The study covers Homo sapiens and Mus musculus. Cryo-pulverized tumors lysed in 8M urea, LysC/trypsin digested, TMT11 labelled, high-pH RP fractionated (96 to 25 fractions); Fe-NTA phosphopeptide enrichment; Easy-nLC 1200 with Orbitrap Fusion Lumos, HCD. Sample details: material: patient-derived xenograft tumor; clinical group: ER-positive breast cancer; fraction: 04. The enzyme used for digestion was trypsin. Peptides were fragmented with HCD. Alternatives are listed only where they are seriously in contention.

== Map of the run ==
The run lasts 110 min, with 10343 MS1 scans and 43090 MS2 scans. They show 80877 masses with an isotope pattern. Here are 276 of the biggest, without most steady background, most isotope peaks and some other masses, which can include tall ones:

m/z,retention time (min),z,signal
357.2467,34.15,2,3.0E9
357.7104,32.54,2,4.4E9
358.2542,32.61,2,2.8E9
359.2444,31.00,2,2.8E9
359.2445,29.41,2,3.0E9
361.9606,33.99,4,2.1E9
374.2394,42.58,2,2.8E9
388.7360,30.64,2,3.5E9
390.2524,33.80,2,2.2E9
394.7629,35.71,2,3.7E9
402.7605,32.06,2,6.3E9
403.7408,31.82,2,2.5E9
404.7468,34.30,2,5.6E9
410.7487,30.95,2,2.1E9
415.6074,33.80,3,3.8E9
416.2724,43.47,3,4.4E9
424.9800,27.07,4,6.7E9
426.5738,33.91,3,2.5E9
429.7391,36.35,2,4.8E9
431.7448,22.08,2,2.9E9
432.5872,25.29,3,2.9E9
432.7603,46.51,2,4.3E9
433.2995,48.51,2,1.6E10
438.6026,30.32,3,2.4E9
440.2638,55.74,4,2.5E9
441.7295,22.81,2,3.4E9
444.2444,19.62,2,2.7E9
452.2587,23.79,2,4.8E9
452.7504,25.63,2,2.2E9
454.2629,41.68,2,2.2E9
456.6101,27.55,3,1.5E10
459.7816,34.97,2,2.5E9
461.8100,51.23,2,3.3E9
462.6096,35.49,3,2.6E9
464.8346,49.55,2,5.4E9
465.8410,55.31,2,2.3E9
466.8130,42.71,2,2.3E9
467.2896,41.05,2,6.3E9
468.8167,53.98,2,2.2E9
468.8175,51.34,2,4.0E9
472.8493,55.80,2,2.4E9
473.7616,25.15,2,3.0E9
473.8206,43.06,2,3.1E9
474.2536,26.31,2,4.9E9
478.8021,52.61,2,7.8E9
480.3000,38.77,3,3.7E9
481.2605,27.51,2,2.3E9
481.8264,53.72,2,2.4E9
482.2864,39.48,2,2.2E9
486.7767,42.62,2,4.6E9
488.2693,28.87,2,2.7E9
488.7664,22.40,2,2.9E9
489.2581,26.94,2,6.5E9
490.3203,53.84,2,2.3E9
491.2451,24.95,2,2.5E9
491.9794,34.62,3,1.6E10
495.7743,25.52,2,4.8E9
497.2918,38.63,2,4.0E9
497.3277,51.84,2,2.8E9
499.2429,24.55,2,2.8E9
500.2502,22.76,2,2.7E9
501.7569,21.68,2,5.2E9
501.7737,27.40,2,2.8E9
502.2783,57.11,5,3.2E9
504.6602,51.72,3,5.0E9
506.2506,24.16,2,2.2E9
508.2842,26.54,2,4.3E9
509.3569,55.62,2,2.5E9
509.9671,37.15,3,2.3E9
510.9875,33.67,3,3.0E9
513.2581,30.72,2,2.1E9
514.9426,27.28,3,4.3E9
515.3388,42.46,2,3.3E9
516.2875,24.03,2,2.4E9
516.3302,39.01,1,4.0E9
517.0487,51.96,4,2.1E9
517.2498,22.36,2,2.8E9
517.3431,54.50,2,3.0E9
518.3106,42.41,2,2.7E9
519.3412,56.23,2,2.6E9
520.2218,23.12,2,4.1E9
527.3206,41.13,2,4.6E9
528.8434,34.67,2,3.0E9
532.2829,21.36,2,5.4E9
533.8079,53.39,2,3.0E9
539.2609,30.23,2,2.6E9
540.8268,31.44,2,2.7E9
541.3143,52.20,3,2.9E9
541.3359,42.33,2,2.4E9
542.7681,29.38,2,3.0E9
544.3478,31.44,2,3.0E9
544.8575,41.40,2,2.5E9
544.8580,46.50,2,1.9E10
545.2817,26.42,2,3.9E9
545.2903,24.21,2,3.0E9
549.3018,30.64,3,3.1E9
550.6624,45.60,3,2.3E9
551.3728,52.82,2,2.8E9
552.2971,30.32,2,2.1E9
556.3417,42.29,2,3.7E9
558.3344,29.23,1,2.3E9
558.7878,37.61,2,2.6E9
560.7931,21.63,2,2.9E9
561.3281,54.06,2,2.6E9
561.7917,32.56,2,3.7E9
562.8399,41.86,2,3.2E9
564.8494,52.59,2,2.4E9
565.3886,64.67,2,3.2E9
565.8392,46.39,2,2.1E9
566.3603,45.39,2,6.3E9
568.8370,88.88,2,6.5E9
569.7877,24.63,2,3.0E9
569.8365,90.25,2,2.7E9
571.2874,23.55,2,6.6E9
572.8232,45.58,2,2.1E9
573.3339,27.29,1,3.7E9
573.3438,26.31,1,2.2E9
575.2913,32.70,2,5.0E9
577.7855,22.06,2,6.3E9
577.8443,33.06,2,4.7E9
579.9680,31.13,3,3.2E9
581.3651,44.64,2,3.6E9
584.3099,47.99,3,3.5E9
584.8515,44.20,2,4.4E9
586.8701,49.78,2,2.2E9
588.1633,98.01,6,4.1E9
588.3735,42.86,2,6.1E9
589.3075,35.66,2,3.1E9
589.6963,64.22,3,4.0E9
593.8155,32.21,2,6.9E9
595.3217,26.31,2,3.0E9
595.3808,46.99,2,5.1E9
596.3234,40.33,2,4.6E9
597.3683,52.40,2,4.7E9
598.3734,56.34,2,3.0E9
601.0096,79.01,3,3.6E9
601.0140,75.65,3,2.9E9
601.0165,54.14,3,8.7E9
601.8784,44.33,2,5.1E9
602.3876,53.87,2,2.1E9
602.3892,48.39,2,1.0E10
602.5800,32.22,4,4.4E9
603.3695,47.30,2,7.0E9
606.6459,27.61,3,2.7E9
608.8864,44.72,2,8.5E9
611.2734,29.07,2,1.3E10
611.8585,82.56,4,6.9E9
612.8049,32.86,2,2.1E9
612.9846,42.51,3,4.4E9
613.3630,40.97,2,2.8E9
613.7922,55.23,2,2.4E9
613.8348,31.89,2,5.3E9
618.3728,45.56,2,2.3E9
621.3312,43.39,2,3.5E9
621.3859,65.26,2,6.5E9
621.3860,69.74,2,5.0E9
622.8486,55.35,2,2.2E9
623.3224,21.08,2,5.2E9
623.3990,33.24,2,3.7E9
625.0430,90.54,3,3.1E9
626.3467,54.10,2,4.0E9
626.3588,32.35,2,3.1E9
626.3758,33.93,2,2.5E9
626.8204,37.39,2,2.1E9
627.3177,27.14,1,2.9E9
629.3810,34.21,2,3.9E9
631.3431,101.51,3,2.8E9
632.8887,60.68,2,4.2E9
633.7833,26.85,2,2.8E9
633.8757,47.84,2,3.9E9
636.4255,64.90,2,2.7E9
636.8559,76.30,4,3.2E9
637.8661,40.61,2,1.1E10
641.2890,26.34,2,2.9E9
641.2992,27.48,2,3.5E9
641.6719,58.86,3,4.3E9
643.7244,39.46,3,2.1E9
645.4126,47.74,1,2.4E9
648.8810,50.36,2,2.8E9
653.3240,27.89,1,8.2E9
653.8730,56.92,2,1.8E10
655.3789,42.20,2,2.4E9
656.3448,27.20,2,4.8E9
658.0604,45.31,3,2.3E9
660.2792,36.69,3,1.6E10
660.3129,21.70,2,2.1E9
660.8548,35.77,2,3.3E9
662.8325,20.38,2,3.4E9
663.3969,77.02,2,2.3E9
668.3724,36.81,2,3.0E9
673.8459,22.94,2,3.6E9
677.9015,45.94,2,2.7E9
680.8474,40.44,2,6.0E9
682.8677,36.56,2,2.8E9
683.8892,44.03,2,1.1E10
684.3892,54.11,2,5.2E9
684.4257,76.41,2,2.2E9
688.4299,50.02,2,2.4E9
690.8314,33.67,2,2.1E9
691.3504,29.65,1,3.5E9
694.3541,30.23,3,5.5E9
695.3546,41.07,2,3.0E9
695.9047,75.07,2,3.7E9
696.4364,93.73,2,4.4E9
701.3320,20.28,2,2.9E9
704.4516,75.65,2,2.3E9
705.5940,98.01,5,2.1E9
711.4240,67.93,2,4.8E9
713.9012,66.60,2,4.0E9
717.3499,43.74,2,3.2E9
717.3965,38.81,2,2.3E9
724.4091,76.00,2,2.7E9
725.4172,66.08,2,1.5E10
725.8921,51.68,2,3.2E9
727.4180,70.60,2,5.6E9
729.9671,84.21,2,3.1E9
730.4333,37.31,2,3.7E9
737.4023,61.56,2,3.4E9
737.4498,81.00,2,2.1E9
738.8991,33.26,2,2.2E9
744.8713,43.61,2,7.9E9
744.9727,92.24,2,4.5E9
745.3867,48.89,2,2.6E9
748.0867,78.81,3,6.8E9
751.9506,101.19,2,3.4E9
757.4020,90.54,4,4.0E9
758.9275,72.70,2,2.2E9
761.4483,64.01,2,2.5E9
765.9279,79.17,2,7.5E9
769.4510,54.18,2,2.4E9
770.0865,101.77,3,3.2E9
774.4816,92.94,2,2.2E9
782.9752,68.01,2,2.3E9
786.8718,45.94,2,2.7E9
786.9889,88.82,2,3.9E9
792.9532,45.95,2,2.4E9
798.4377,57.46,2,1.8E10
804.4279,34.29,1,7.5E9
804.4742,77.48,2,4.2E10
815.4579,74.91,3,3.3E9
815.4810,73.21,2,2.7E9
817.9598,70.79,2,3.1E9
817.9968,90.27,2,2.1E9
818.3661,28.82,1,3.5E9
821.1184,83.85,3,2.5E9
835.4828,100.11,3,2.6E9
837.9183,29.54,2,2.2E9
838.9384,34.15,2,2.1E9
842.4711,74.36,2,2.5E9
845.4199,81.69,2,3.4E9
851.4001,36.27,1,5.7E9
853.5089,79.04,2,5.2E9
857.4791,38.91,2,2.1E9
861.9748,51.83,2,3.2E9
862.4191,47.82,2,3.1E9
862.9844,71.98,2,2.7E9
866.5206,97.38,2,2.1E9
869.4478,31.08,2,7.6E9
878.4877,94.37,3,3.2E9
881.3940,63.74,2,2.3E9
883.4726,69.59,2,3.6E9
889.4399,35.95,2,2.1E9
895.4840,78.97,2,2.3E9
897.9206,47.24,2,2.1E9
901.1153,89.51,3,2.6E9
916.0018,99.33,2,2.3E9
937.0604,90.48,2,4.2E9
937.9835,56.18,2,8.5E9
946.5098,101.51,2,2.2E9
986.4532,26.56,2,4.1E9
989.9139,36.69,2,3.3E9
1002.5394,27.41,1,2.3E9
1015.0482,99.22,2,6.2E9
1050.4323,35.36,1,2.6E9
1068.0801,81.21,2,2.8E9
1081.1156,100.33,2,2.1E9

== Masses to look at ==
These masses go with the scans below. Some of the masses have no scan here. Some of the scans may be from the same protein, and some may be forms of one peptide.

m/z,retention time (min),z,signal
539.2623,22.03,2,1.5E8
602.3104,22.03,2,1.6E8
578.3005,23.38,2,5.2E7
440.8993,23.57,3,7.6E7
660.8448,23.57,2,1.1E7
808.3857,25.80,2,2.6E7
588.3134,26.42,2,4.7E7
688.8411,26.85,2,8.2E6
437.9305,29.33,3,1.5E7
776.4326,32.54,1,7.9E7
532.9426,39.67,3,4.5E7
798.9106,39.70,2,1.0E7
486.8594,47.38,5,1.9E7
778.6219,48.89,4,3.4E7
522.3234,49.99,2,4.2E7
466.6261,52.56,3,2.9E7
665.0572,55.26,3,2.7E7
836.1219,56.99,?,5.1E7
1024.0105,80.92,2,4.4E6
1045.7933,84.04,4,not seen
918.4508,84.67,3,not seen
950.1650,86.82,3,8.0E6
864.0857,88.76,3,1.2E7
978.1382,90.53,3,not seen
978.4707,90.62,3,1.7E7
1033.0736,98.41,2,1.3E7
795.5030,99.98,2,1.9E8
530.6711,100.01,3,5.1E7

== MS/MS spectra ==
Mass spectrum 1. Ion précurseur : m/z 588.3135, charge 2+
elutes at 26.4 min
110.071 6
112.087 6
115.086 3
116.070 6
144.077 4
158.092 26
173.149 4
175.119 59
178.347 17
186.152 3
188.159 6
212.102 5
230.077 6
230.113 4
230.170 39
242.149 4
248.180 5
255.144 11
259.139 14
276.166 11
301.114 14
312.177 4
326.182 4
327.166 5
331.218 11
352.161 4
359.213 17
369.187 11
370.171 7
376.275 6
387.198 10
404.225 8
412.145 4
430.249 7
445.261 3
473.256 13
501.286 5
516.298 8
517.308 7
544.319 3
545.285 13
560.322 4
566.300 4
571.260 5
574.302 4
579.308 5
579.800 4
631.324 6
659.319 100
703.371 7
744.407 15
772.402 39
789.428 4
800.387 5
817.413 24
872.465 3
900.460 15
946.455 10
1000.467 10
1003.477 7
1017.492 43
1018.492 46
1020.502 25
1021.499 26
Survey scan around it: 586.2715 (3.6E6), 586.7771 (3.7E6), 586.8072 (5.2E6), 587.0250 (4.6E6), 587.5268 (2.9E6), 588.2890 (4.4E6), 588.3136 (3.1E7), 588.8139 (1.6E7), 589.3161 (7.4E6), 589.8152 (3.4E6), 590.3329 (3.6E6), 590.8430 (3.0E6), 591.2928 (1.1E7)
Interpreted peaks:
y1 +R	175.119
y2 +T	276.166
y3 +Q	404.225
y4 +I	517.308
y6 +DA	703.371
y7 +N	817.413
b1 +(tmt)-E	359.213
b2 +N	473.256
b4 +DA	659.319
b5 +I	772.402
b6 +Q	900.460
y1-NH3	158.092
y2-NH3	259.139
y3-NH3	387.198
y7-NH3	800.387
b3-NH3	571.260
a1	331.218
a2	445.261
a4	631.324
a5	744.407
a6	872.465
prec-H2O^2	579.308
prec-NH3^2	579.800
QT-H2O internal	212.102
ND internal	230.077
QT internal	230.113
IQ internal	242.149
NDA internal	301.114
imm(R-NH3)	112.087
cleaved tag	230.170
Proposed peptide: (tmt)-ENDAIQTR
Confidence in the match: confident, 99%
Other candidates: none found
Protein: Rho-associated protein kinase 2 (Rock2, P70336, Mus musculus)

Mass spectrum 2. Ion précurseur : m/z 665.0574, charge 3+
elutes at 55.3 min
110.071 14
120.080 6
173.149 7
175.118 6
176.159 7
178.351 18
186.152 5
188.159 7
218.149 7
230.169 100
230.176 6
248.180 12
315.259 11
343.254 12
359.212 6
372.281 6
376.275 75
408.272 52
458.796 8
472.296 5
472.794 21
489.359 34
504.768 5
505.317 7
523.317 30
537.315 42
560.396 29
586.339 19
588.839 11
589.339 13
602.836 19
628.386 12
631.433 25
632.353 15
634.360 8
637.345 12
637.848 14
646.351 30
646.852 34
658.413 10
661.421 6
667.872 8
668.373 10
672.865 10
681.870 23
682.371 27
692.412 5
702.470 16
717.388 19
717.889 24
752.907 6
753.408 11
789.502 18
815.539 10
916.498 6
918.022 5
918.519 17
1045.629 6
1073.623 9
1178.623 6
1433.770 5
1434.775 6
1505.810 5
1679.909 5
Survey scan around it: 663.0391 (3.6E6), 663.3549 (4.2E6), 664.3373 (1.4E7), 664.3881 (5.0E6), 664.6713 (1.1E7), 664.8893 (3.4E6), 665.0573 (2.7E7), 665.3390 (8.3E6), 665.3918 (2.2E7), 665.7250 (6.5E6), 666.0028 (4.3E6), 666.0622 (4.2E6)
Interpreted peaks:
y1 +K(tmt)	376.275
y2 +I	489.359
y3 +A	560.396
y4 +A	631.433
y5 +A	702.470
y6 +S	789.502
y9 +EEM	1178.623
b1 +(tmt)-L	343.254
b3 +K(tmt)D	815.539
b3^2	408.272
b4^2 +E	472.794
b5 +E	1073.623
b5^2	537.315
b6^2 +M	602.836
b7^2 +S	646.351
b8^2 +A	681.870
b9 +A	1433.770
b9^2	717.388
b10^2 +A	752.907
b7-H2O^2	637.345
b8-H2O^2	672.865
a1	315.259
a5	1045.629
cleaved tag	230.169
b7-H2O^2 13C	637.848
b7^2 13C	646.852
b8^2 13C	682.371
b9^2 13C	717.889
b9 13C	1434.775
Proposed peptide: (tmt)-LK(tmt)DEEMSAAAIK(tmt)
Confidence in the match: confident, 99%
Other candidates: none found
Protein: Rho-associated protein kinase 2 (Rock2, P70336, Mus musculus)

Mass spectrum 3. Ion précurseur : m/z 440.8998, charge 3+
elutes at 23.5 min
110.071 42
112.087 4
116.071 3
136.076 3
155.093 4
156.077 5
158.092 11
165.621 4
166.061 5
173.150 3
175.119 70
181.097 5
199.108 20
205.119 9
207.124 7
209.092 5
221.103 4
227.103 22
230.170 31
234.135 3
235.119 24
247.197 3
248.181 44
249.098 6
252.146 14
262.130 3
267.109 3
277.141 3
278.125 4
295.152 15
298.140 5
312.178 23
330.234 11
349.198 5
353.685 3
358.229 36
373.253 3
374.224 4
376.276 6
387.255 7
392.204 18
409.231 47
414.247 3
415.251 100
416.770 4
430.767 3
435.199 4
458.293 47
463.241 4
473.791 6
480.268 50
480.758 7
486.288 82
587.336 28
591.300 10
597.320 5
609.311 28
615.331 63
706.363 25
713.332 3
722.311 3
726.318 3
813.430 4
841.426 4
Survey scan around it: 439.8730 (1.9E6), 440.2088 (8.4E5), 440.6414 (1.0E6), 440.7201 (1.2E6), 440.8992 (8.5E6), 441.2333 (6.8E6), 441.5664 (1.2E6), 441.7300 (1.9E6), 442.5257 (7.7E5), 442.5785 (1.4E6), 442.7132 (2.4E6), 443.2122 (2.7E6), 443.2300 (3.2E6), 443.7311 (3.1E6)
Interpreted peaks:
y1 +R	175.119
y2 +H	312.178
y3 +P	409.231
y3^2	205.119
y4 +A	480.268
y5 +E	609.311
y6 +P	706.363
y6^2	353.685
b1 +(tmt)-Q	358.229
b2 +G	415.251
b3 +A	486.288
b4 +E	615.331
b6 +PE	841.426
y1-NH3	158.092
y2-NH3	295.152
y3-NH3	392.204
y4-NH3	463.241
y5-H2O	591.300
b4-H2O	597.320
a1	330.234
a2	387.255
a3	458.293
a4	587.336
a6	813.430
EP-CO internal	199.108
PH-CO internal	207.124
EP-H2O internal	209.092
EP internal	227.103
PH internal	235.119
AEP internal	298.140
EAPH internal	435.199
imm(H)	110.071
imm(R-NH3)	112.087
cleaved tag	230.170
Proposed peptide: (tmt)-QGAEPEAPHR
Confidence in the match: confident, 99%
Other candidates: none found
Protein: Protein Shroom2 (SHROOM2, Q13796, Homo sapiens)

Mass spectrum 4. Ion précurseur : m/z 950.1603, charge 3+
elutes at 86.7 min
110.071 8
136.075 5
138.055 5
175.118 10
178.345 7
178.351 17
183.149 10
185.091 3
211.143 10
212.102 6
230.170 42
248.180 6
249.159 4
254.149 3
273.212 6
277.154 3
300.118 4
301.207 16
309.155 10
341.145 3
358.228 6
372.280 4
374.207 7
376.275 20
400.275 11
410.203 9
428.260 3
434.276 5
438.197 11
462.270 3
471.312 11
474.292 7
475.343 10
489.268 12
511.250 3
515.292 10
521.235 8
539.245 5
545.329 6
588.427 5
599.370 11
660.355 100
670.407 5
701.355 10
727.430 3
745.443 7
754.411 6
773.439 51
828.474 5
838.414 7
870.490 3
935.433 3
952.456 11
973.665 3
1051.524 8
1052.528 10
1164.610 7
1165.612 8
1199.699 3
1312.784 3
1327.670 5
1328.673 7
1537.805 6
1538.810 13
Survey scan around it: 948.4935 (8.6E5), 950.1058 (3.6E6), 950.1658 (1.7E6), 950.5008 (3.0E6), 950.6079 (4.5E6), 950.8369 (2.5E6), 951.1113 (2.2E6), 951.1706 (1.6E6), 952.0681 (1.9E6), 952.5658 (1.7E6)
Interpreted peaks:
y1 +R	175.118
y4 +GPV	428.260
y5 +S	515.292
y7 +GE	701.355
y8 +H	838.414
y9 +N	952.456
y10 +V	1051.524
y11 +L	1164.610
y12 +Y	1327.670
y14 +PL	1537.805
b2 +(tmt)-PF	474.292
b3 +A	545.329
b4 +D	660.355
b5 +I	773.439
b6 +P	870.490
y9-NH3	935.433
b23-H2O^2	1328.673
a5	745.443
IP-CO internal	183.149
IP internal	211.143
PN internal	212.102
LY-CO internal	249.159
GPV internal	254.149
LY internal	277.154
PPN internal	309.155
PNE internal	341.145
PLY internal	374.207
PPNE internal	438.197
PPNET internal	539.245
imm(H)	110.071
imm(Y)	136.075
cleaved tag	230.170
y10 13C	1052.528
y11 13C	1165.612
Proposed peptide: (tmt)-PFADIPPNETPLYLVNHGESGPVR
Confidence in the match: confident, 99%
Other candidates: none found
Protein: SEC24 homolog D, COPII coat complex component (Sec24d, Q6NXL1, Mus musculus)

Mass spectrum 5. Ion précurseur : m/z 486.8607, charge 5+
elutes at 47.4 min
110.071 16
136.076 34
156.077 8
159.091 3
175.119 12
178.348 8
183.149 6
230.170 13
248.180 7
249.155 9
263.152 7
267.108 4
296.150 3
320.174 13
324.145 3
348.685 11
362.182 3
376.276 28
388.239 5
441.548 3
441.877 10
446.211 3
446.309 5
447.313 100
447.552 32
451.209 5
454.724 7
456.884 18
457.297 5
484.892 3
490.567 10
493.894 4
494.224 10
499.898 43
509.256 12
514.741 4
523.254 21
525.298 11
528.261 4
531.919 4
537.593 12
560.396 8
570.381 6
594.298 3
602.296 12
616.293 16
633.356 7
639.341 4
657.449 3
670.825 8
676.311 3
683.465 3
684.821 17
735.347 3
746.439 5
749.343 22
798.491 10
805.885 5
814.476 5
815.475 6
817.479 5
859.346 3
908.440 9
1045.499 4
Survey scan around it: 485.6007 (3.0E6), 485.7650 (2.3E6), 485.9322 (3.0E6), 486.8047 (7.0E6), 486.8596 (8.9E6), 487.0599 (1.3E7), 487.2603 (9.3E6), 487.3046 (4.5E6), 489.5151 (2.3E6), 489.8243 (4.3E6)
Interpreted peaks:
y1 +K(tmt)	376.276
y2 +A	447.313
y3 +I	560.396
y4 +P	657.449
b2 +(tmt)-AS	388.239
b3 +H	525.298
b3^2	263.152
b4 +N	639.341
b4^2	320.174
b5^2 +G	348.685
b7 +PD	908.440
b7^2	454.724
b8 +H	1045.499
b8^2	523.254
b9^2 +W	616.293
b10^2 +H	684.821
b10^3	456.884
b11^2 +E	749.343
b11^3	499.898
b12^2 +L	805.885
b12^3	537.593
b7-NH3^2	446.211
b8-NH3^2	514.741
b10-NH3^2	676.311
HE internal	267.108
HW-CO internal	296.150
HW internal	324.145
imm(H)	110.071
imm(Y)	136.076
imm(W)	159.091
cleaved tag	230.170
Proposed peptide: (tmt)-ASHNGPDHWHELYPIAK(tmt)
Confidence in the match: confident, 99%
Other candidates: none found
Protein: Carbonic anhydrase 3 (Ca3, P16015, Mus musculus)

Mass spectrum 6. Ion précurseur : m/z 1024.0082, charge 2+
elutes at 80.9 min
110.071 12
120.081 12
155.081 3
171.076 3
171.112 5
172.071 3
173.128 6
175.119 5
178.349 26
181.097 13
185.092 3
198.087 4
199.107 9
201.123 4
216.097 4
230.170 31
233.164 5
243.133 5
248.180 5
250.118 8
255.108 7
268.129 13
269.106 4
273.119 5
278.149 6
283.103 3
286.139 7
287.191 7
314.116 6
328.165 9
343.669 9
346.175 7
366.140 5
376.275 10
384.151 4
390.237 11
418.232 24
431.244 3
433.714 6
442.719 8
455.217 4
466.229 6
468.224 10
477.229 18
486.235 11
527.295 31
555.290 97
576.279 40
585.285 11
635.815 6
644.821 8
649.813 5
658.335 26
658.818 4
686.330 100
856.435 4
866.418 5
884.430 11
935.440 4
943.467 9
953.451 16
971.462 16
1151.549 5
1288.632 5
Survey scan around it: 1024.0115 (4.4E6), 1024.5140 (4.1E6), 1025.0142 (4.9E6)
Interpreted peaks:
b1 +(tmt)-G	287.191
b2 +M	418.232
b3 +H	555.290
b4 +M	686.330
b6 +PT	884.430
b7 +S	971.462
b9^2 +PT	585.285
b10^2 +F	658.818
b6-H2O	866.418
b7-H2O	953.451
b9-H2O	1151.549
b9-H2O^2	576.279
b10-H2O^2	649.813
a2	390.237
a3	527.295
a4	658.335
a6	856.435
a7	943.467
PT-CO internal	171.112
GN internal	172.071
TV-CO internal	173.128
PT-H2O internal	181.097
SP internal	185.092
NT-H2O internal	198.087
PT internal	199.107
TV internal	201.123
NT internal	216.097
LE internal	243.133
GNT-H2O internal	255.108
PTS-H2O internal	268.129
MH internal	269.106
GNT internal	273.119
PTS internal	286.139
PTF-H2O internal	328.165
PTF internal	346.175
imm(H)	110.071
imm(F)	120.081
cleaved tag	230.170
Proposed peptide: (tmt)-GMHMPTSPTFLEGNTVV
Confidence in the match: confident, 99%
Other candidates: none found
Protein: Sphingosine 1-phosphate receptor 2 (S1PR2, O95136, Homo sapiens)

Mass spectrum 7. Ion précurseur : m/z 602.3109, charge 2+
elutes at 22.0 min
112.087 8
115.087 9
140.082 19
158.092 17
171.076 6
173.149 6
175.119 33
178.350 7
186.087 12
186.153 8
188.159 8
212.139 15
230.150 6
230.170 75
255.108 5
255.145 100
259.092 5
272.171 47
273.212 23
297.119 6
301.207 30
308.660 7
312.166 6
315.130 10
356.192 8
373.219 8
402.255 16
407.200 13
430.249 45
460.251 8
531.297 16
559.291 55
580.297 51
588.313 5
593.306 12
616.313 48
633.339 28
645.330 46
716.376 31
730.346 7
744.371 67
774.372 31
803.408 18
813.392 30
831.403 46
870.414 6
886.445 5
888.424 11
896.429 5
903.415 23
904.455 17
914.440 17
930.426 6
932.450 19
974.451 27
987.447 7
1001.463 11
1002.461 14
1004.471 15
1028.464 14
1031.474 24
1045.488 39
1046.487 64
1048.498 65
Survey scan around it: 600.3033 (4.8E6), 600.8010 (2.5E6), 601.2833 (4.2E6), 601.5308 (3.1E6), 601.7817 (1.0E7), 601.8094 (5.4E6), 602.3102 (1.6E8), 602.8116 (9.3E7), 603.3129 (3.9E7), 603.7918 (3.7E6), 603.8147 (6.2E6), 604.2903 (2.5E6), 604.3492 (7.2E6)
Interpreted peaks:
y1 +R	175.119
y2 +P	272.171
y3 +T	373.219
y4 +S	460.251
y5 +Q	588.313
y6 +G	645.330
y7 +E	774.372
y8 +E	903.415
b1 +(tmt)-A	301.207
b2 +E	430.249
b3 +E	559.291
b4 +G	616.313
b5 +Q	744.371
b6 +S	831.403
b7 +T	932.450
y1-NH3	158.092
y2-NH3	255.145
y3-NH3	356.192
b6-H2O	813.392
b7-H2O	914.440
a1	273.212
a2	402.255
a3	531.297
a5	716.376
a6	803.408
a7	904.455
prec-H2O^2	593.306
GQ internal	186.087
EE internal	259.092
EGQ-H2O internal	297.119
EGQ internal	315.130
imm(R-NH3)	112.087
cleaved tag	230.170
Proposed peptide: (tmt)-AEEGQSTPR
Confidence in the match: confident, 99%
Other candidates: none found
Protein: Protein Shroom2 (SHROOM2, Q13796, Homo sapiens)

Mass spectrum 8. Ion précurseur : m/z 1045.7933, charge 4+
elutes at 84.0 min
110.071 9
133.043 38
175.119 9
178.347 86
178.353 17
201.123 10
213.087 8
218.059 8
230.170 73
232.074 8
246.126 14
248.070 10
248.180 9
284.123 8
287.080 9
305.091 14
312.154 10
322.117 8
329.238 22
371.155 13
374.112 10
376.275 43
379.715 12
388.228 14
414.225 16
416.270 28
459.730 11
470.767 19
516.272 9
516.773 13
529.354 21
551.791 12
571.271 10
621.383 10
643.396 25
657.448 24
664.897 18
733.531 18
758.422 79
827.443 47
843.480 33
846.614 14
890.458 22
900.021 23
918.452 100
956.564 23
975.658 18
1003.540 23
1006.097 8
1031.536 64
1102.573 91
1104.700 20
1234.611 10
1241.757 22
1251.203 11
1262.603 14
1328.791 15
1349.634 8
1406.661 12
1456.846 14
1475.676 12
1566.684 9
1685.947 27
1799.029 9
Interpreted peaks:
y1 +K(tmt)	376.275
y2 +K(tmt)	733.531
y3 +L	846.614
y4 +E	975.658
y5 +E	1104.700
y6 +H	1241.757
y6^2	621.383
y7 +S	1328.791
y7^2	664.897
y8 +Q	1456.846
y10 +TQ	1685.947
y10^2	843.480
y11 +I	1799.029
y11^2	900.021
y12^2 +L	956.564
y13^2 +V	1006.097
b1 +(tmt)-V	329.238
b2 +S	416.270
b3 +L	529.354
b4 +N	643.396
b5 +D	758.422
b6 +C(cam)	918.452
b7 +L	1031.536
b8 +A	1102.573
b9 +C(cam)	1262.603
b10 +S	1349.634
b11 +G	1406.661
b12 +C(cam)	1566.684
a6	890.458
a7	1003.540
a9	1234.611
SL internal	201.123
GC(cam) internal	218.059
AC(cam) internal	232.074
C(cam)S internal	248.070
C(cam)SG-H2O internal	287.080
C(cam)SG internal	305.091
imm(H)	110.071
imm(C(cam))	133.043
cleaved tag	230.170
Proposed peptide: (tmt)-VSLNDC(cam)LAC(cam)SGC(cam)ITSAETVLITQQSHEELK(tmt)K(tmt) selected as M+1
Confidence in the match: confident, 99%
Other candidates: none found
Protein: Cytosolic iron-sulfur assembly component 3 (CIAO3, Q9H6Q4, Homo sapiens)

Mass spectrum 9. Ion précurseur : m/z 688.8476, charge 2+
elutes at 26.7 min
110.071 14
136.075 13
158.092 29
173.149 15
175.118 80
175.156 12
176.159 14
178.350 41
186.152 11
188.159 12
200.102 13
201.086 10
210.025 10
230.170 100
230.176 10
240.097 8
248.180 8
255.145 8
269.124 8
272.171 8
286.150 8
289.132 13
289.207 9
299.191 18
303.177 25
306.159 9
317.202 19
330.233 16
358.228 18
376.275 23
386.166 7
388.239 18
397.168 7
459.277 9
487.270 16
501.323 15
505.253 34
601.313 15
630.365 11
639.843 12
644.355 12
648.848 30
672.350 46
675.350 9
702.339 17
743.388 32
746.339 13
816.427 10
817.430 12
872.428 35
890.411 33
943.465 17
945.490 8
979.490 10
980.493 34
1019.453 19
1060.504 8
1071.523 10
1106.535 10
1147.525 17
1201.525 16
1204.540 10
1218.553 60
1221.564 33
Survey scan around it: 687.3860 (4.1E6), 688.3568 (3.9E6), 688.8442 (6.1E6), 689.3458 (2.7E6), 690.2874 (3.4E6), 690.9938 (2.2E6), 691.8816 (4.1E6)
Interpreted peaks:
y1 +R	175.118
y2 +M	306.159
y4 +AQ	505.253
y9	890.411
y10 +E	1019.453
b1 +(tmt)-Q	358.228
b2 +E	487.270
b4 +GG	601.313
b5 +A	672.350
b6 +A	743.388
b7 +E	872.428
b8 +A	943.465
b9 +Q	1071.523
y1-NH3	158.092
y2-NH3	289.132
a1	330.233
a2	459.277
a5	644.355
GAA internal	200.102
cleaved tag	230.170
Proposed peptide: (tmt)-QEGGAAEAQMR
Confidence in the match: probable, 90%
Other candidates: none found
Protein: TNFAIP3-interacting protein 2 (TNIP2, Q8NFZ5, Homo sapiens)
Another precursor seems to contribute: (tmt)-SAIEGEQEQR (2+, m/z 688.35): y2 303.177, b2 388.239, b3 501.323, b4 630.365, y6 746.339, b6 816.427

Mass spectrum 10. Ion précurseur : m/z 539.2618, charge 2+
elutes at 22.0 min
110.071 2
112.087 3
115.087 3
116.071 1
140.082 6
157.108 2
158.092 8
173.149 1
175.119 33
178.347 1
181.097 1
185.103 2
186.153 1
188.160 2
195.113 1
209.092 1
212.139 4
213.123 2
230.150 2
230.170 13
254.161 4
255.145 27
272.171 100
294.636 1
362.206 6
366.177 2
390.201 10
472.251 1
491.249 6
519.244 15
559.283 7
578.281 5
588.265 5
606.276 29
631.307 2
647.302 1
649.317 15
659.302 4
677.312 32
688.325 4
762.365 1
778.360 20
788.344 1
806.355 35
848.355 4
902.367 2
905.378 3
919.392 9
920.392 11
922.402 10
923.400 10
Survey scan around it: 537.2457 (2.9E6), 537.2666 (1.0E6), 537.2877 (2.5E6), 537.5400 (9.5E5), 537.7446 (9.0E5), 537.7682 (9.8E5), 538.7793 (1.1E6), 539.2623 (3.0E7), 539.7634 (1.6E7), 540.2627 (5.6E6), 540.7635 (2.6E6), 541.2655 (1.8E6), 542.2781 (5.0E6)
Interpreted peaks:
y1 +R	175.119
y2 +P	272.171
y4 +AE	472.251
y5 +S	559.283
y6 +E	688.325
b1 +(tmt)-C(cam)	390.201
b2 +E	519.244
b3 +S	606.276
b4 +A	677.312
b5 +E	806.355
y1-H2O	157.108
y1-NH3	158.092
y2-H2O	254.161
y2-NH3	255.145
b3-H2O	588.265
b4-H2O	659.302
b5-H2O	788.344
a1	362.206
a2	491.249
a3	578.281
a4	649.317
a5	778.360
imm(R-NH3)	112.087
cleaved tag	230.170
Proposed peptide: (tmt)-C(cam)ESAEPR
Confidence in the match: confident, 99%
Other candidates: none found
Protein: Pre-mRNA-processing factor 6 (PRPF6, O94906, Homo sapiens)

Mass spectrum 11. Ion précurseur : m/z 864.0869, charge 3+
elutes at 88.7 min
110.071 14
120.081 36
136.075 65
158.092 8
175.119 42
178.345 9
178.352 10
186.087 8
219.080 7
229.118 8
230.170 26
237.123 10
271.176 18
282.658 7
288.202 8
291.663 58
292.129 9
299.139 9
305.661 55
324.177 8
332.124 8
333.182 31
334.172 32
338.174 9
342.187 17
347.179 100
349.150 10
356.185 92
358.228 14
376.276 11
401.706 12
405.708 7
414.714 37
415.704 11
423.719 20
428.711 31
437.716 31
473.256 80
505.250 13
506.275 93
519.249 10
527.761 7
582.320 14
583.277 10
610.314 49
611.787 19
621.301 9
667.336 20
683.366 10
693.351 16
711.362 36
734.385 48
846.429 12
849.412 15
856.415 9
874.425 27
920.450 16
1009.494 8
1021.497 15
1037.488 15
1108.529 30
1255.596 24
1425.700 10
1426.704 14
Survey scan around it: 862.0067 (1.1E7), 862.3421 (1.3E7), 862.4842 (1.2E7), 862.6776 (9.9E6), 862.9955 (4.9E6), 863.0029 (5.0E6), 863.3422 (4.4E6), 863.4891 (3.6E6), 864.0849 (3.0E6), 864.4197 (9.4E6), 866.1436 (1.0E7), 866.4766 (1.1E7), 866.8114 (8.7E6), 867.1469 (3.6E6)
Interpreted peaks:
y1 +R	175.119
y2 +L	288.202
y4 +SM	506.275
y5 +D	621.301
y6 +L	734.385
y7 +D	849.412
y8 +A	920.450
y9 +T	1021.497
y10 +S	1108.529
y11 +F	1255.596
y13 +GL	1425.700
b1 +(tmt)-Q	358.228
b2 +D	473.256
b3 +H	610.314
b3^2	305.661
b4 +T	711.362
b4^2	356.185
b5 +Y	874.425
b5^2	437.716
b6 +Y	1037.488
b6^2	519.249
b7^2 +Q	583.277
b8^2 +G	611.787
y1-NH3	158.092
y2-NH3	271.176
b4-H2O	693.351
b4-H2O^2	347.179
b5-H2O	856.415
b5-H2O^2	428.711
a3	582.320
a4	683.366
a5	846.429
a6	1009.494
QG internal	186.087
SM internal	219.080
DL internal	229.118
YQ internal	292.129
YQG internal	349.150
imm(H)	110.071
imm(F)	120.081
imm(Y)	136.075
cleaved tag	230.170
y13 13C	1426.704
Proposed peptide: (tmt)-QDHTYYQGLFSTADLDSMLR
Confidence in the match: confident, 99%
Other candidates: none found
Protein: Ribosomal oxygenase 1 (RIOX1, Q9H6W3, Homo sapiens)

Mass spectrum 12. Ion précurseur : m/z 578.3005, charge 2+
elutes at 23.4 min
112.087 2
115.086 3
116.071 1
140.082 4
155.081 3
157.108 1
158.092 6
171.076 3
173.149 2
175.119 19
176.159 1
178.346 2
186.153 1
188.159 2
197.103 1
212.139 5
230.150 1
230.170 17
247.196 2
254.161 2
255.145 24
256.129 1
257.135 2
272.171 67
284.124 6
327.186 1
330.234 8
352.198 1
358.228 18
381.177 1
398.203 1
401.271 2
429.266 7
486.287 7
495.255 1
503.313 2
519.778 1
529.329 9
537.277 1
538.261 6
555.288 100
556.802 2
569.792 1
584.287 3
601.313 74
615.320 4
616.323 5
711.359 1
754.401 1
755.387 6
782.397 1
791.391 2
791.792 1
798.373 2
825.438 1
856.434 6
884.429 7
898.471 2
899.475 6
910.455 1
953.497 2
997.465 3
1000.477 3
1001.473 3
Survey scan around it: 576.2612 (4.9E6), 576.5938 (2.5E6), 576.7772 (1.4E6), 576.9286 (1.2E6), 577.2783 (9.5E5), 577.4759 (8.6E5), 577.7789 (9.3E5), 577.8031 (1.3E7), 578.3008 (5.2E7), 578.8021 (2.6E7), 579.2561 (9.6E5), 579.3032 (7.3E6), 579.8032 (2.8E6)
Interpreted peaks:
y1 +R	175.119
y2 +P	272.171
y5 +PGE	555.288
y8 +AGD	798.373
b1 +(tmt)-Q	358.228
b2 +A	429.266
b3 +G	486.287
b4 +D	601.313
b6 +PG	755.387
b7 +E	884.429
y1-H2O	157.108
y1-NH3	158.092
y2-H2O	254.161
y2-NH3	255.145
y5-H2O	537.277
y5-NH3	538.261
b4-NH3	584.287
a1	330.234
a2	401.271
a7	856.434
prec-NH3^2	569.792
PG internal	155.081
PGE internal	284.124
PGEP internal	381.177
imm(R-NH3)	112.087
cleaved tag	230.170
Proposed peptide: (tmt)-QAGDPGEPR
Confidence in the match: confident, 99%
Other candidates: none found
Protein: Protein Shroom2 (SHROOM2, Q13796, Homo sapiens)

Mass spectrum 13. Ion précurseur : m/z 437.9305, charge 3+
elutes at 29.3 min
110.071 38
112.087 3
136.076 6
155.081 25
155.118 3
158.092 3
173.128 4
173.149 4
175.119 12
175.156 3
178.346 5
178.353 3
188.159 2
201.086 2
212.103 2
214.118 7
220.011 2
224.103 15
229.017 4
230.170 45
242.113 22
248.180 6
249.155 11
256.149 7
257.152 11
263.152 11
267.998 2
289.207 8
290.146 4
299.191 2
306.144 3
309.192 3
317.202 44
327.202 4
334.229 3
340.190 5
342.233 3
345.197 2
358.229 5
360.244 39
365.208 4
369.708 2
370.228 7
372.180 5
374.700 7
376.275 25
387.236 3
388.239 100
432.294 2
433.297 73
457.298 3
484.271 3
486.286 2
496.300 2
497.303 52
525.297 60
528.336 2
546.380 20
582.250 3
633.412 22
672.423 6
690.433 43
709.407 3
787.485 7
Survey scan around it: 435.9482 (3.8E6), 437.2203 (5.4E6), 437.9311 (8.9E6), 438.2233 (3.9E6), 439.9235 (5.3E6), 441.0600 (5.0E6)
Interpreted peaks:
y1 +K(tmt)	376.275
y2 +G	433.297
y3 +L	546.380
y4 +S	633.412
y5 +G	690.433
y6 +P	787.485
b1 +(tmt)-S	317.202
b2 +A	388.239
b3 +H	525.297
b3^2	263.152
b5^2 +PG	340.190
y5-H2O	672.423
b2-H2O	370.228
b6-H2O^2	374.700
a1	289.207
a2	360.244
a3	497.303
PG internal	155.081
PGS-H2O internal	224.103
PGS internal	242.113
imm(H)	110.071
cleaved tag	230.170
Proposed peptide: (tmt)-SAHPGSLGK(tmt)
Confidence in the match: confident, 99%
Other candidates: none found
Protein: Protein Shroom2 (SHROOM2, Q13796, Homo sapiens)

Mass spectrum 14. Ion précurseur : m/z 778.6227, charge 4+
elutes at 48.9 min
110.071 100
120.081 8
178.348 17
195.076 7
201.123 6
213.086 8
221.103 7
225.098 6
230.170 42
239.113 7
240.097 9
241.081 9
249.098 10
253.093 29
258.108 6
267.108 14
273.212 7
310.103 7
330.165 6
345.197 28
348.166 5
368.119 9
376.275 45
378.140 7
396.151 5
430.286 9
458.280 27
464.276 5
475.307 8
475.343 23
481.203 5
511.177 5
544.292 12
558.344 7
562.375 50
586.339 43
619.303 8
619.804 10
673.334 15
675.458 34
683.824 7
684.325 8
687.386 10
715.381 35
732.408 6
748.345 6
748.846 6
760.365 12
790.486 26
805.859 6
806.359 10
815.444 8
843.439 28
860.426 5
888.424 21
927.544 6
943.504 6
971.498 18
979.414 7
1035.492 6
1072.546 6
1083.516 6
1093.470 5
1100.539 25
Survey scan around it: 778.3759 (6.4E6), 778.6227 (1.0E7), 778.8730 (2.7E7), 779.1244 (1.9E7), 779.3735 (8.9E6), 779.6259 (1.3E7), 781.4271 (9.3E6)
Interpreted peaks:
y1 +K(tmt)	376.275
y2 +V	475.343
y3 +S	562.375
y4 +L	675.458
y5 +D	790.486
y6 +H	927.544
y6^2	464.276
b1 +(tmt)-D	345.197
b2 +L	458.280
b3 +Q	586.339
b4 +E	715.381
b5 +Q	843.439
b6 +Q	971.498
b7 +E	1100.539
b8^2 +H	619.303
b9^2 +E	683.824
b10^2 +E	748.345
b11^2 +D	805.859
b7-NH3	1083.516
a2	430.286
a3	558.344
a4	687.386
a5	815.444
a6	943.504
a7	1072.546
LS internal	201.123
DH-CO internal	225.098
EH-CO internal	239.113
QE-H2O internal	240.097
EH-H2O internal	249.098
DH internal	253.093
QE internal	258.108
EH internal	267.108
DHD internal	368.119
EHE-H2O internal	378.140
EHE internal	396.151
DLDH internal	481.203
HEED internal	511.177
imm(H)	110.071
cleaved tag	230.170
b8^2 13C	619.804
b9^2 13C	684.325
b10^2 13C	748.846
b11^2 13C	806.359
Proposed peptide: (tmt)-DLQEQQEHEEDSGSDLDHDLSVK(tmt)
Confidence in the match: confident, 99%
Other candidates: none found
Protein: Protein Shroom2 (SHROOM2, Q13796, Homo sapiens)

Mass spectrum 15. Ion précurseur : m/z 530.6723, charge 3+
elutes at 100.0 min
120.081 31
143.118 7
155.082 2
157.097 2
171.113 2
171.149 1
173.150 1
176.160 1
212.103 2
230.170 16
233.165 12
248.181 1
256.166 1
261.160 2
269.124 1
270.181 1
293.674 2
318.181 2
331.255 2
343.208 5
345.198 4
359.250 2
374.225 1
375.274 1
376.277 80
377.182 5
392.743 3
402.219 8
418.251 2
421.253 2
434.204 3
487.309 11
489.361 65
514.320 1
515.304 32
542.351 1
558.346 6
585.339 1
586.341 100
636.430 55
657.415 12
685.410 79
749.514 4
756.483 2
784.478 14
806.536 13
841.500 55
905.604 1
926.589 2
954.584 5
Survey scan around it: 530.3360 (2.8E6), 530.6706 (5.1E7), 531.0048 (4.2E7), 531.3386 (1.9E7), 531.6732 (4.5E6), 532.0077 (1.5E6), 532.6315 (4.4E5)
Interpreted peaks:
y1 +K(tmt)	376.277
y2 +L	489.361
y3 +F	636.430
y4 +I	749.514
y5 +G	806.536
y6 +V	905.604
b1 +(tmt)-D	345.198
b2 +G	402.219
b3 +I	515.304
b4 +A	586.341
b5 +V	685.410
b6 +V	784.478
b7 +G	841.500
b8 +I	954.584
y1-NH3	359.250
a2	374.225
a3	487.309
a4	558.346
a5	657.415
a6	756.483
a8	926.589
GI-CO internal	143.118
VG internal	157.097
GI internal	171.113
IF-CO internal	233.165
VVG internal	256.166
IF internal	261.160
AVV internal	270.181
GIF internal	318.181
imm(F)	120.081
cleaved tag	230.170
Proposed peptide: (tmt)-DGIAVVGIFLK(tmt)
Confidence in the match: confident, 99%
Other candidates: none found
Protein: Carbonic anhydrase 3 (Ca3, P16015, Mus musculus)

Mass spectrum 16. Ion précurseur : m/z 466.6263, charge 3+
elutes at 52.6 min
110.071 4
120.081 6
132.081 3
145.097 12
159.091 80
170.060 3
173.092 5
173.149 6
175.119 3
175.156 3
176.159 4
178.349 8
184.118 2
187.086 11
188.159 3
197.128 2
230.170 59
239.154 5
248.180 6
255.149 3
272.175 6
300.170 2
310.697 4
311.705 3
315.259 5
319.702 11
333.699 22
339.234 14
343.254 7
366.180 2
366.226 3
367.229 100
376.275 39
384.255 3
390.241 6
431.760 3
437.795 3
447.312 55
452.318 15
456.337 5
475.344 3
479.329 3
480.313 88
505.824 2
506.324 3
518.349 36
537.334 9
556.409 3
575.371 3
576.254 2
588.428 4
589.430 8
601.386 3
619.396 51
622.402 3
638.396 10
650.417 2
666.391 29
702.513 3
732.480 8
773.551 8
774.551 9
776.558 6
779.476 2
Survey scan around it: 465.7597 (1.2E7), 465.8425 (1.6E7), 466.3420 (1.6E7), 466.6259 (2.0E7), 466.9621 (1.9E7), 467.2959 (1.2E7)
Interpreted peaks:
y1 +K(tmt)	376.275
y2 +A	447.312
y3 +A	518.349
y4 +T	619.396
y5 +I	732.480
b1 +(tmt)-H	367.229
b1^2	184.118
b2 +I	480.313
b3 +W	666.391
b3^2	333.699
b4 +I	779.476
b4^2	390.241
y4-H2O	601.386
b5-H2O^2	431.760
a1	339.234
a2	452.318
a3	638.396
TA-CO internal	145.097
TA internal	173.092
IW-CO internal	272.175
IW internal	300.170
imm(H)	110.071
imm(W)	159.091
cleaved tag	230.170
Proposed peptide: (tmt)-HIWITAAK(tmt)
Confidence in the match: confident, 99%
Other candidates: none found
Protein: Pre-mRNA-processing factor 6 (PRPF6, O94906, Homo sapiens)

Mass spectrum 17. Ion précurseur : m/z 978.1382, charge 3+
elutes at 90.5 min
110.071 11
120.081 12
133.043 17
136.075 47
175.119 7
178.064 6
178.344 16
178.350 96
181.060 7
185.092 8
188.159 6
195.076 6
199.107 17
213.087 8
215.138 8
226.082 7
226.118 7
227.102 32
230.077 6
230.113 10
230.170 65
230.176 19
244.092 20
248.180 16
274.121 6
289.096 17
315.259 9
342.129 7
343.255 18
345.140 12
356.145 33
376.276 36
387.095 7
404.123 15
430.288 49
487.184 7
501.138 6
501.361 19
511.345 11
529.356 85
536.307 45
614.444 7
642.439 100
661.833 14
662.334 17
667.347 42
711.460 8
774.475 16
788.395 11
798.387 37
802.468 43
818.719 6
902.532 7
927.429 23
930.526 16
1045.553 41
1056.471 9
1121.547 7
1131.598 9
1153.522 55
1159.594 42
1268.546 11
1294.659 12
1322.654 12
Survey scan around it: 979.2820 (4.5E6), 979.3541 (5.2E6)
Interpreted peaks:
y1 +K(tmt)	376.276
y2 +C(cam)	536.307
y3 +M	667.347
y4 +M	798.387
y5 +E	927.429
y6 +E	1056.471
y7 +P	1153.522
y8 +D	1268.546
b1 +(tmt)-L	343.255
b2 +S	430.288
b3 +V	529.356
b4 +L	642.439
b5 +C(cam)	802.468
b6 +Q	930.526
b7 +D	1045.553
b8 +N	1159.594
b9 +Y	1322.654
b3-H2O	511.345
a1	315.259
a3	501.361
a4	614.444
a5	774.475
a6	902.532
a8	1131.598
a9	1294.659
DP-CO internal	185.092
PE-CO internal	199.107
DP internal	213.087
LT internal	215.138
PE internal	227.102
DN internal	230.077
TQ internal	230.113
QD internal	244.092
LC(cam) internal	274.121
C(cam)Q internal	289.096
DPE internal	342.129
TQD internal	345.140
PEE internal	356.145
C(cam)QD internal	404.123
PEEM internal	487.184
imm(C(cam))	133.043
imm(Y)	136.075
cleaved tag	230.170
Proposed peptide: (tmt)-LSVLC(cam)QDNYLTQDPEEMMC(cam)K(tmt)
Confidence in the match: confident, 99%
Other candidates: none found
Protein: Complement factor H-related protein C (Cfhr4, Q0KHD3, Mus musculus)

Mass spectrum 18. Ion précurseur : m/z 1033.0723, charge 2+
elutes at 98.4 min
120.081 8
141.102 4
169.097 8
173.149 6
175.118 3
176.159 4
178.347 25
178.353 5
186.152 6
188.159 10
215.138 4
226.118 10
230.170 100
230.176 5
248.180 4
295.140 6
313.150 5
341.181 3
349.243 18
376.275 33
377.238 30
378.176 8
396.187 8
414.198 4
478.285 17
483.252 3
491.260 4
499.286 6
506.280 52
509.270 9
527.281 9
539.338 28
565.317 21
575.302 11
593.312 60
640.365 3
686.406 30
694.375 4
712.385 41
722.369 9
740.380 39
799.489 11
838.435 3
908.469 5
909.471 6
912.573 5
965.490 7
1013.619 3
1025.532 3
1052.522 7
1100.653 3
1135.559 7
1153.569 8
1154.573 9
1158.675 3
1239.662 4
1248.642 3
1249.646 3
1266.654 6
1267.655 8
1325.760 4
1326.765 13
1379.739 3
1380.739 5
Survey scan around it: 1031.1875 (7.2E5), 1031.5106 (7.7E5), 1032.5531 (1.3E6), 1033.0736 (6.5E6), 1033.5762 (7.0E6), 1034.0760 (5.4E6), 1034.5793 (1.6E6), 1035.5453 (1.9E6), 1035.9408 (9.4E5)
Interpreted peaks:
y1 +K(tmt)	376.275
y2 +Y	539.338
y3 +F	686.406
y4 +I	799.489
y5 +L	912.573
y6 +T	1013.619
y7 +S	1100.653
y10 +PAG	1325.760
b1 +(tmt)-F	377.238
b2 +E	506.280
b3 +S	593.312
b4 +F	740.380
b6 +PA	908.469
b7 +G	965.490
b8 +S	1052.522
b9 +T	1153.569
b10 +L	1266.654
b11 +I	1379.739
b3-H2O	575.302
b4-H2O	722.369
b9-H2O	1135.559
b10-H2O	1248.642
a1	349.243
a2	478.285
a3	565.317
a4	712.385
PA-CO internal	141.102
PA internal	169.097
TL internal	215.138
PAG internal	226.118
PAGS internal	313.150
PAGST internal	414.198
PAGSTL internal	527.281
imm(F)	120.081
cleaved tag	230.170
b6 13C	909.471
b9 13C	1154.573
b10-H2O 13C	1249.646
b10 13C	1267.655
b11 13C	1380.739
Proposed peptide: (tmt)-FESFPAGSTLIFYK(tmt)
Confidence in the match: confident, 99%
Other candidates: none found
Protein: Torsin-1A-interacting protein 2 (TOR1AIP2, Q8NFQ8, Homo sapiens) (or a close relative)

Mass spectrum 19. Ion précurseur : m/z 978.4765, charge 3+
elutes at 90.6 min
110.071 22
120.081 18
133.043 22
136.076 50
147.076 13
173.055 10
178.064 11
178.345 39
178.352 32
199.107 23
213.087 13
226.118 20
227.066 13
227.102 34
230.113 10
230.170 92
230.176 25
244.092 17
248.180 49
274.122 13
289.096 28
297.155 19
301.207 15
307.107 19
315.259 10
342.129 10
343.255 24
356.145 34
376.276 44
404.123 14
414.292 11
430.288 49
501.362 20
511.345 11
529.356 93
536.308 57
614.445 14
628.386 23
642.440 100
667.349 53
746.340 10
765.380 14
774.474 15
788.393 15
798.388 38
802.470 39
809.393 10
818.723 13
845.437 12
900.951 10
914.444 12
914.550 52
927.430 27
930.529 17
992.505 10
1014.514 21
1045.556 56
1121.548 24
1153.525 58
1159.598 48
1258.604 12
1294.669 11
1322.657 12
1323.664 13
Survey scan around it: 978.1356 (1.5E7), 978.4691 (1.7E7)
Interpreted peaks:
y1 +K(tmt)	376.276
y2 +C(cam)	536.308
y3 +M	667.349
y4 +M	798.388
y5 +E	927.430
y7 +PE	1153.525
b1 +(tmt)-L	343.255
b2 +S	430.288
b3 +V	529.356
b4 +L	642.440
b5 +C(cam)	802.470
b6 +Q	930.529
b7 +D	1045.556
b8 +N	1159.598
b9 +Y	1322.657
b3-H2O	511.345
a1	315.259
a3	501.362
a4	614.445
a5	774.474
a9	1294.669
PE-CO internal	199.107
DP internal	213.087
PE internal	227.102
TQ internal	230.113
QD internal	244.092
LC(cam) internal	274.122
C(cam)Q internal	289.096
DPE internal	342.129
PEE internal	356.145
C(cam)QD internal	404.123
imm(C(cam))	133.043
imm(Y)	136.076
cleaved tag	230.170
b9 13C	1323.664
Proposed peptide: (tmt)-LSVLC(cam)QDNYLTQDPEEMMC(cam)K(tmt) selected as M+1
Confidence in the match: probable, 90%
Other candidates: none found
Protein: Complement factor H-related protein C (Cfhr4, Q0KHD3, Mus musculus)

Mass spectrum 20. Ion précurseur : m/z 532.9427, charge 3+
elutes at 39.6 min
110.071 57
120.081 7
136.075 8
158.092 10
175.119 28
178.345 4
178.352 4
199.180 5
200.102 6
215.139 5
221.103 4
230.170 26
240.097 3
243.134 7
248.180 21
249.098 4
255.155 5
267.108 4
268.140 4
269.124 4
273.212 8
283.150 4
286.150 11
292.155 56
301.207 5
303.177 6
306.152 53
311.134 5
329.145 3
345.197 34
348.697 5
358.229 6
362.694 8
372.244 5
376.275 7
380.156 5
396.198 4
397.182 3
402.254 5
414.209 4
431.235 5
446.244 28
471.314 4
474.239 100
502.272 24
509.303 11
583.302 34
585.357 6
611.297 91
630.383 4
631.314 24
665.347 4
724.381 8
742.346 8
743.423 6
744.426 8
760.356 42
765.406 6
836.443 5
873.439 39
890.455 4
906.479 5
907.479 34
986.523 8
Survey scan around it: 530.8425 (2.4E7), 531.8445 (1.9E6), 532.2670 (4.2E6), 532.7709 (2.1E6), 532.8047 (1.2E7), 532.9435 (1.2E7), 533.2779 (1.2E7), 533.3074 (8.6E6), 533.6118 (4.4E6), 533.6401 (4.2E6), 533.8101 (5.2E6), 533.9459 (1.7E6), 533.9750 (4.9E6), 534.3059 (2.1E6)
Interpreted peaks:
y1 +R	175.119
y2 +Q	303.177
y3 +Q	431.235
y4 +A	502.272
y5 +E	631.314
y6 +E	760.356
y7 +L	873.439
y8 +L	986.523
b1 +(tmt)-D	345.197
b2 +E	474.239
b3 +H	611.297
b3^2	306.152
b4 +L	724.381
b4^2	362.694
y1-NH3	158.092
y2-NH3	286.150
y3-NH3	414.209
y6-H2O	742.346
a2	446.244
a3	583.302
AQ internal	200.102
LE-CO internal	215.139
LE internal	243.134
EH-H2O internal	249.098
EH internal	267.108
EAQ-H2O internal	311.134
EAQ internal	329.145
imm(H)	110.071
cleaved tag	230.170
Proposed peptide: (tmt)-DEHLLEEAQQR
Confidence in the match: confident, 99%
Other candidates: none found
Protein: Protein Shroom2 (SHROOM2, Q13796, Homo sapiens)

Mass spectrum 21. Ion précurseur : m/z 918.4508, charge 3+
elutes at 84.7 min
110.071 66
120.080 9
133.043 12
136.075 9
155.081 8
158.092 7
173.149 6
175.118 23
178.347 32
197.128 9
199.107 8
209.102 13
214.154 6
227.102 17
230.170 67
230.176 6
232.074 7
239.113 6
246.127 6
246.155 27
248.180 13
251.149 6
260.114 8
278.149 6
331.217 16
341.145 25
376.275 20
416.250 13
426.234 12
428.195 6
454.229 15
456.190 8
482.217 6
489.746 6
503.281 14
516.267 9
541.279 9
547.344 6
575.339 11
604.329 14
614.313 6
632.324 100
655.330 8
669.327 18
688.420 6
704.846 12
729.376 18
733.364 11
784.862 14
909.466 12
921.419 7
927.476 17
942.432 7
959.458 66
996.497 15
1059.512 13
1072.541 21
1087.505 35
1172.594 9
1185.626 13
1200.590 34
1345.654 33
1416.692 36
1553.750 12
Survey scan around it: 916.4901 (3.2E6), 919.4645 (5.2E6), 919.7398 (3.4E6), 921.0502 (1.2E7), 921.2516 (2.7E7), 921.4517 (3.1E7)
Interpreted peaks:
y1 +R	175.118
y2 +A	246.155
y6	733.364
y8 +PE	959.458
y9 +I	1072.541
y10 +I	1185.626
y11 +C(cam)	1345.654
y12 +A	1416.692
y13 +H	1553.750
b1 +(tmt)-W	416.250
b2 +S	503.281
b3 +E	632.324
b4 +P	729.376
b6 +PT	927.476
b7 +C(cam)	1087.505
b8 +L	1200.590
b9^2 +H	669.327
b10^2 +A	704.846
b11^2 +C(cam)	784.862
y1-NH3	158.092
y8-NH3	942.432
b3-H2O	614.313
b6-H2O	909.466
a3	604.329
a7	1059.512
a8	1172.594
PT internal	199.107
HA internal	209.102
EP internal	227.102
AC(cam) internal	232.074
LH internal	251.149
PEN internal	341.145
IPEN internal	454.229
PPTC(cam) internal	456.190
C(cam)LHA internal	482.217
imm(H)	110.071
imm(C(cam))	133.043
cleaved tag	230.170
Proposed peptide: (tmt)-WSEPPTC(cam)LHAC(cam)IIPENIMEAR
Confidence in the match: confident, 99%
Other candidates: none found
Protein: Complement factor H-related protein C (Cfhr4, Q0KHD3, Mus musculus)

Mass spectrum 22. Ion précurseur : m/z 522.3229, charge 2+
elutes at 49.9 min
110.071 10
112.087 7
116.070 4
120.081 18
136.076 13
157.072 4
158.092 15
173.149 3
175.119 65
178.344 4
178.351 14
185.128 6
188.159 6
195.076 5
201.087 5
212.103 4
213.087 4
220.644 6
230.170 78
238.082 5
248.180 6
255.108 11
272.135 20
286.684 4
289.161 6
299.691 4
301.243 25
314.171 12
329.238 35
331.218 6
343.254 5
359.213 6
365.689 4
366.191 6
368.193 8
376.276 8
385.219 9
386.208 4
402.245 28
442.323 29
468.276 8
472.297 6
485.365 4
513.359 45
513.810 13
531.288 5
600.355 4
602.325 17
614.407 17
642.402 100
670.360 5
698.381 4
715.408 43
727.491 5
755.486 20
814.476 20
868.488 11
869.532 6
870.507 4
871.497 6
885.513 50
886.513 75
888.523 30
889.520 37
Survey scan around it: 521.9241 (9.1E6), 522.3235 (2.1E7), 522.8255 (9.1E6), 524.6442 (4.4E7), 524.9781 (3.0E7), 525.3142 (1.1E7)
Interpreted peaks:
y1 +R	175.119
y2 +N	289.161
y3 +L	402.245
y4 +E	531.288
y5 +A	602.325
y6 +L	715.408
b1 +(tmt)-V	329.238
b2 +L	442.323
b3 +A	513.359
b4 +E	642.402
b5 +L	755.486
b6 +N	869.532
y1-NH3	158.092
y2-NH3	272.135
y3-NH3	385.219
y6-NH3	698.381
a1	301.243
a3	485.365
a4	614.407
a5	727.491
prec-NH3^2	513.810
LA internal	185.128
AE internal	201.087
LAE internal	314.171
imm(R-NH3)	112.087
cleaved tag	230.170
Proposed peptide: (tmt)-VLAELNR
Confidence in the match: confident, 99%
Other candidates: none found
Protein: Ribosomal oxygenase 1 (RIOX1, Q9H6W3, Homo sapiens)

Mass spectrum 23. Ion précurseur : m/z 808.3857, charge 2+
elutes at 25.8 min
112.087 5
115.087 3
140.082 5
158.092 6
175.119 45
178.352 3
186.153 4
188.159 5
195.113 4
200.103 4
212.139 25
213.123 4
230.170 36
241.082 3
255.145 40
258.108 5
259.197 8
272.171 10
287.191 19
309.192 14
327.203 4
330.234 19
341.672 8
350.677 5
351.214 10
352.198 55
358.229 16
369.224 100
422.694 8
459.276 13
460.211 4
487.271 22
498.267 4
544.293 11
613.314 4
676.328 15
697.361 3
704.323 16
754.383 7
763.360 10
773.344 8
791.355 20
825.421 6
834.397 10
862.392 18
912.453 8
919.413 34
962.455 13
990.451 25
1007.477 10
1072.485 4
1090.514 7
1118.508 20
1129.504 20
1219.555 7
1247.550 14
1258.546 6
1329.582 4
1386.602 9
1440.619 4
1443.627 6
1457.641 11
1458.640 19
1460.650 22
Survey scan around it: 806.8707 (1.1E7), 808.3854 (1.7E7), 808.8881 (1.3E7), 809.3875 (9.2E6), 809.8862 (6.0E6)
Interpreted peaks:
y1 +R	175.119
y2 +P	272.171
y3 +P	369.224
y4 +E	498.267
y6 +AQ	697.361
y7 +G	754.383
y8 +A	825.421
y9 +S	912.453
y10 +C(cam)	1072.485
y11 +G	1129.504
y12 +E	1258.546
y13 +A	1329.582
b1 +(tmt)-G	287.191
b2 +A	358.229
b3 +E	487.271
b4 +G	544.293
b5 +C(cam)	704.323
b6 +S	791.355
b7 +A	862.392
b8 +G	919.413
b9 +A	990.451
b10 +Q	1118.508
b11 +E	1247.550
y1-NH3	158.092
y2-NH3	255.145
y3-H2O	351.214
y3-NH3	352.198
b6-H2O	773.344
a1	259.197
a2	330.234
a3	459.276
a5	676.328
a6	763.360
a7	834.397
a9	962.455
a10	1090.514
a11	1219.555
PP internal	195.113
AQ internal	200.103
QE internal	258.108
imm(R-NH3)	112.087
cleaved tag	230.170
Proposed peptide: (tmt)-GAEGC(cam)SAGAQEPPR
Confidence in the match: confident, 99%
Other candidates: none found
Protein: Protein Shroom2 (SHROOM2, Q13796, Homo sapiens)

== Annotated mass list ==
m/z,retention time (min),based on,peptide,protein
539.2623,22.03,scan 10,(tmt)-C(cam)ESAEPR,PRPF6
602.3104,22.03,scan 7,(tmt)-AEEGQSTPR,SHROOM2
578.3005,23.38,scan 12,(tmt)-QAGDPGEPR,SHROOM2
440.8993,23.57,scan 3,(tmt)-QGAEPEAPHR,SHROOM2
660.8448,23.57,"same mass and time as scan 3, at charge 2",(tmt)-QGAEPEAPHR,SHROOM2
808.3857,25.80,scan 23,(tmt)-GAEGC(cam)SAGAQEPPR,SHROOM2
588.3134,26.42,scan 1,(tmt)-ENDAIQTR,Rock2
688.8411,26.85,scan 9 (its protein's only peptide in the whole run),(tmt)-QEGGAAEAQMR,TNIP2 (rests on one peptide)
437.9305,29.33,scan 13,(tmt)-SAHPGSLGK(tmt),SHROOM2
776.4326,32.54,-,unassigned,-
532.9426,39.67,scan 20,(tmt)-DEHLLEEAQQR,SHROOM2
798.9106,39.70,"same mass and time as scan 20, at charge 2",(tmt)-DEHLLEEAQQR,SHROOM2
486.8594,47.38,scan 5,(tmt)-ASHNGPDHWHELYPIAK(tmt),Ca3
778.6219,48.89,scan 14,(tmt)-DLQEQQEHEEDSGSDLDHDLSVK(tmt),SHROOM2
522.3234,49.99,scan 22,(tmt)-VLAELNR,RIOX1
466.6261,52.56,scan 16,(tmt)-HIWITAAK(tmt),PRPF6
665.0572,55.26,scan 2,(tmt)-LK(tmt)DEEMSAAAIK(tmt),Rock2
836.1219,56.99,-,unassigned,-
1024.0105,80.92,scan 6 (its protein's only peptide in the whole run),(tmt)-GMHMPTSPTFLEGNTVV,S1PR2 (rests on one peptide)
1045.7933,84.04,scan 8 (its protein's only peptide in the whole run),(tmt)-VSLNDC(cam)LAC(cam)SGC(cam)ITSAETVLITQQSHEELK(tmt)K(tmt) selected as M+1,CIAO3 (rests on one peptide)
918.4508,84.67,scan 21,(tmt)-WSEPPTC(cam)LHAC(cam)IIPENIMEAR,Cfhr4
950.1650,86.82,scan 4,(tmt)-PFADIPPNETPLYLVNHGESGPVR,Sec24d
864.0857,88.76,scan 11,(tmt)-QDHTYYQGLFSTADLDSMLR,RIOX1
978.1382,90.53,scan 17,(tmt)-LSVLC(cam)QDNYLTQDPEEMMC(cam)K(tmt),Cfhr4
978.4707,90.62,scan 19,(tmt)-LSVLC(cam)QDNYLTQDPEEMMC(cam)K(tmt) selected as M+1,Cfhr4
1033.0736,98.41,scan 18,(tmt)-FESFPAGSTLIFYK(tmt),TOR1AIP2 (or a close relative)
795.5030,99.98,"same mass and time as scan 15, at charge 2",(tmt)-DGIAVVGIFLK(tmt),Ca3
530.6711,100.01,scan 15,(tmt)-DGIAVVGIFLK(tmt),Ca3

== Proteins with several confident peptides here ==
- Scans 1 and 2: 2 peptides of Rho-associated protein kinase 2 (Rock2, P70336, Mus musculus). These scans cover residues 430-437 and 1006-1017 of its 1388 residues.
- Scans 3, 7, 12, 13, 14, 20 and 23: 7 peptides of Protein Shroom2 (SHROOM2, Q13796, Homo sapiens). These scans cover residues 372-380, 541-554, 939-947, 956-964, 1266-1275, 1354-1364 and 1414-1436 of its 1616 residues.
- Scans 5 and 15: 2 peptides of Carbonic anhydrase 3 (Ca3, P16015, Mus musculus). These scans cover residues 8-24 and 138-148 of its 260 residues.
- Scans 10 and 16: 2 peptides of Pre-mRNA-processing factor 6 (PRPF6, O94906, Homo sapiens). These scans cover residues 465-472 and 901-907 of its 941 residues.
- Scans 11 and 22: 2 peptides of Ribosomal oxygenase 1 (RIOX1, Q9H6W3, Homo sapiens). These scans cover residues 188-194 and 233-252 of its 641 residues.
- Scans 17, 19 and 21: 2 peptides of Complement factor H-related protein C (Cfhr4, Q0KHD3, Mus musculus). These scans cover residues 536-555 and 807-827 of its 879 residues.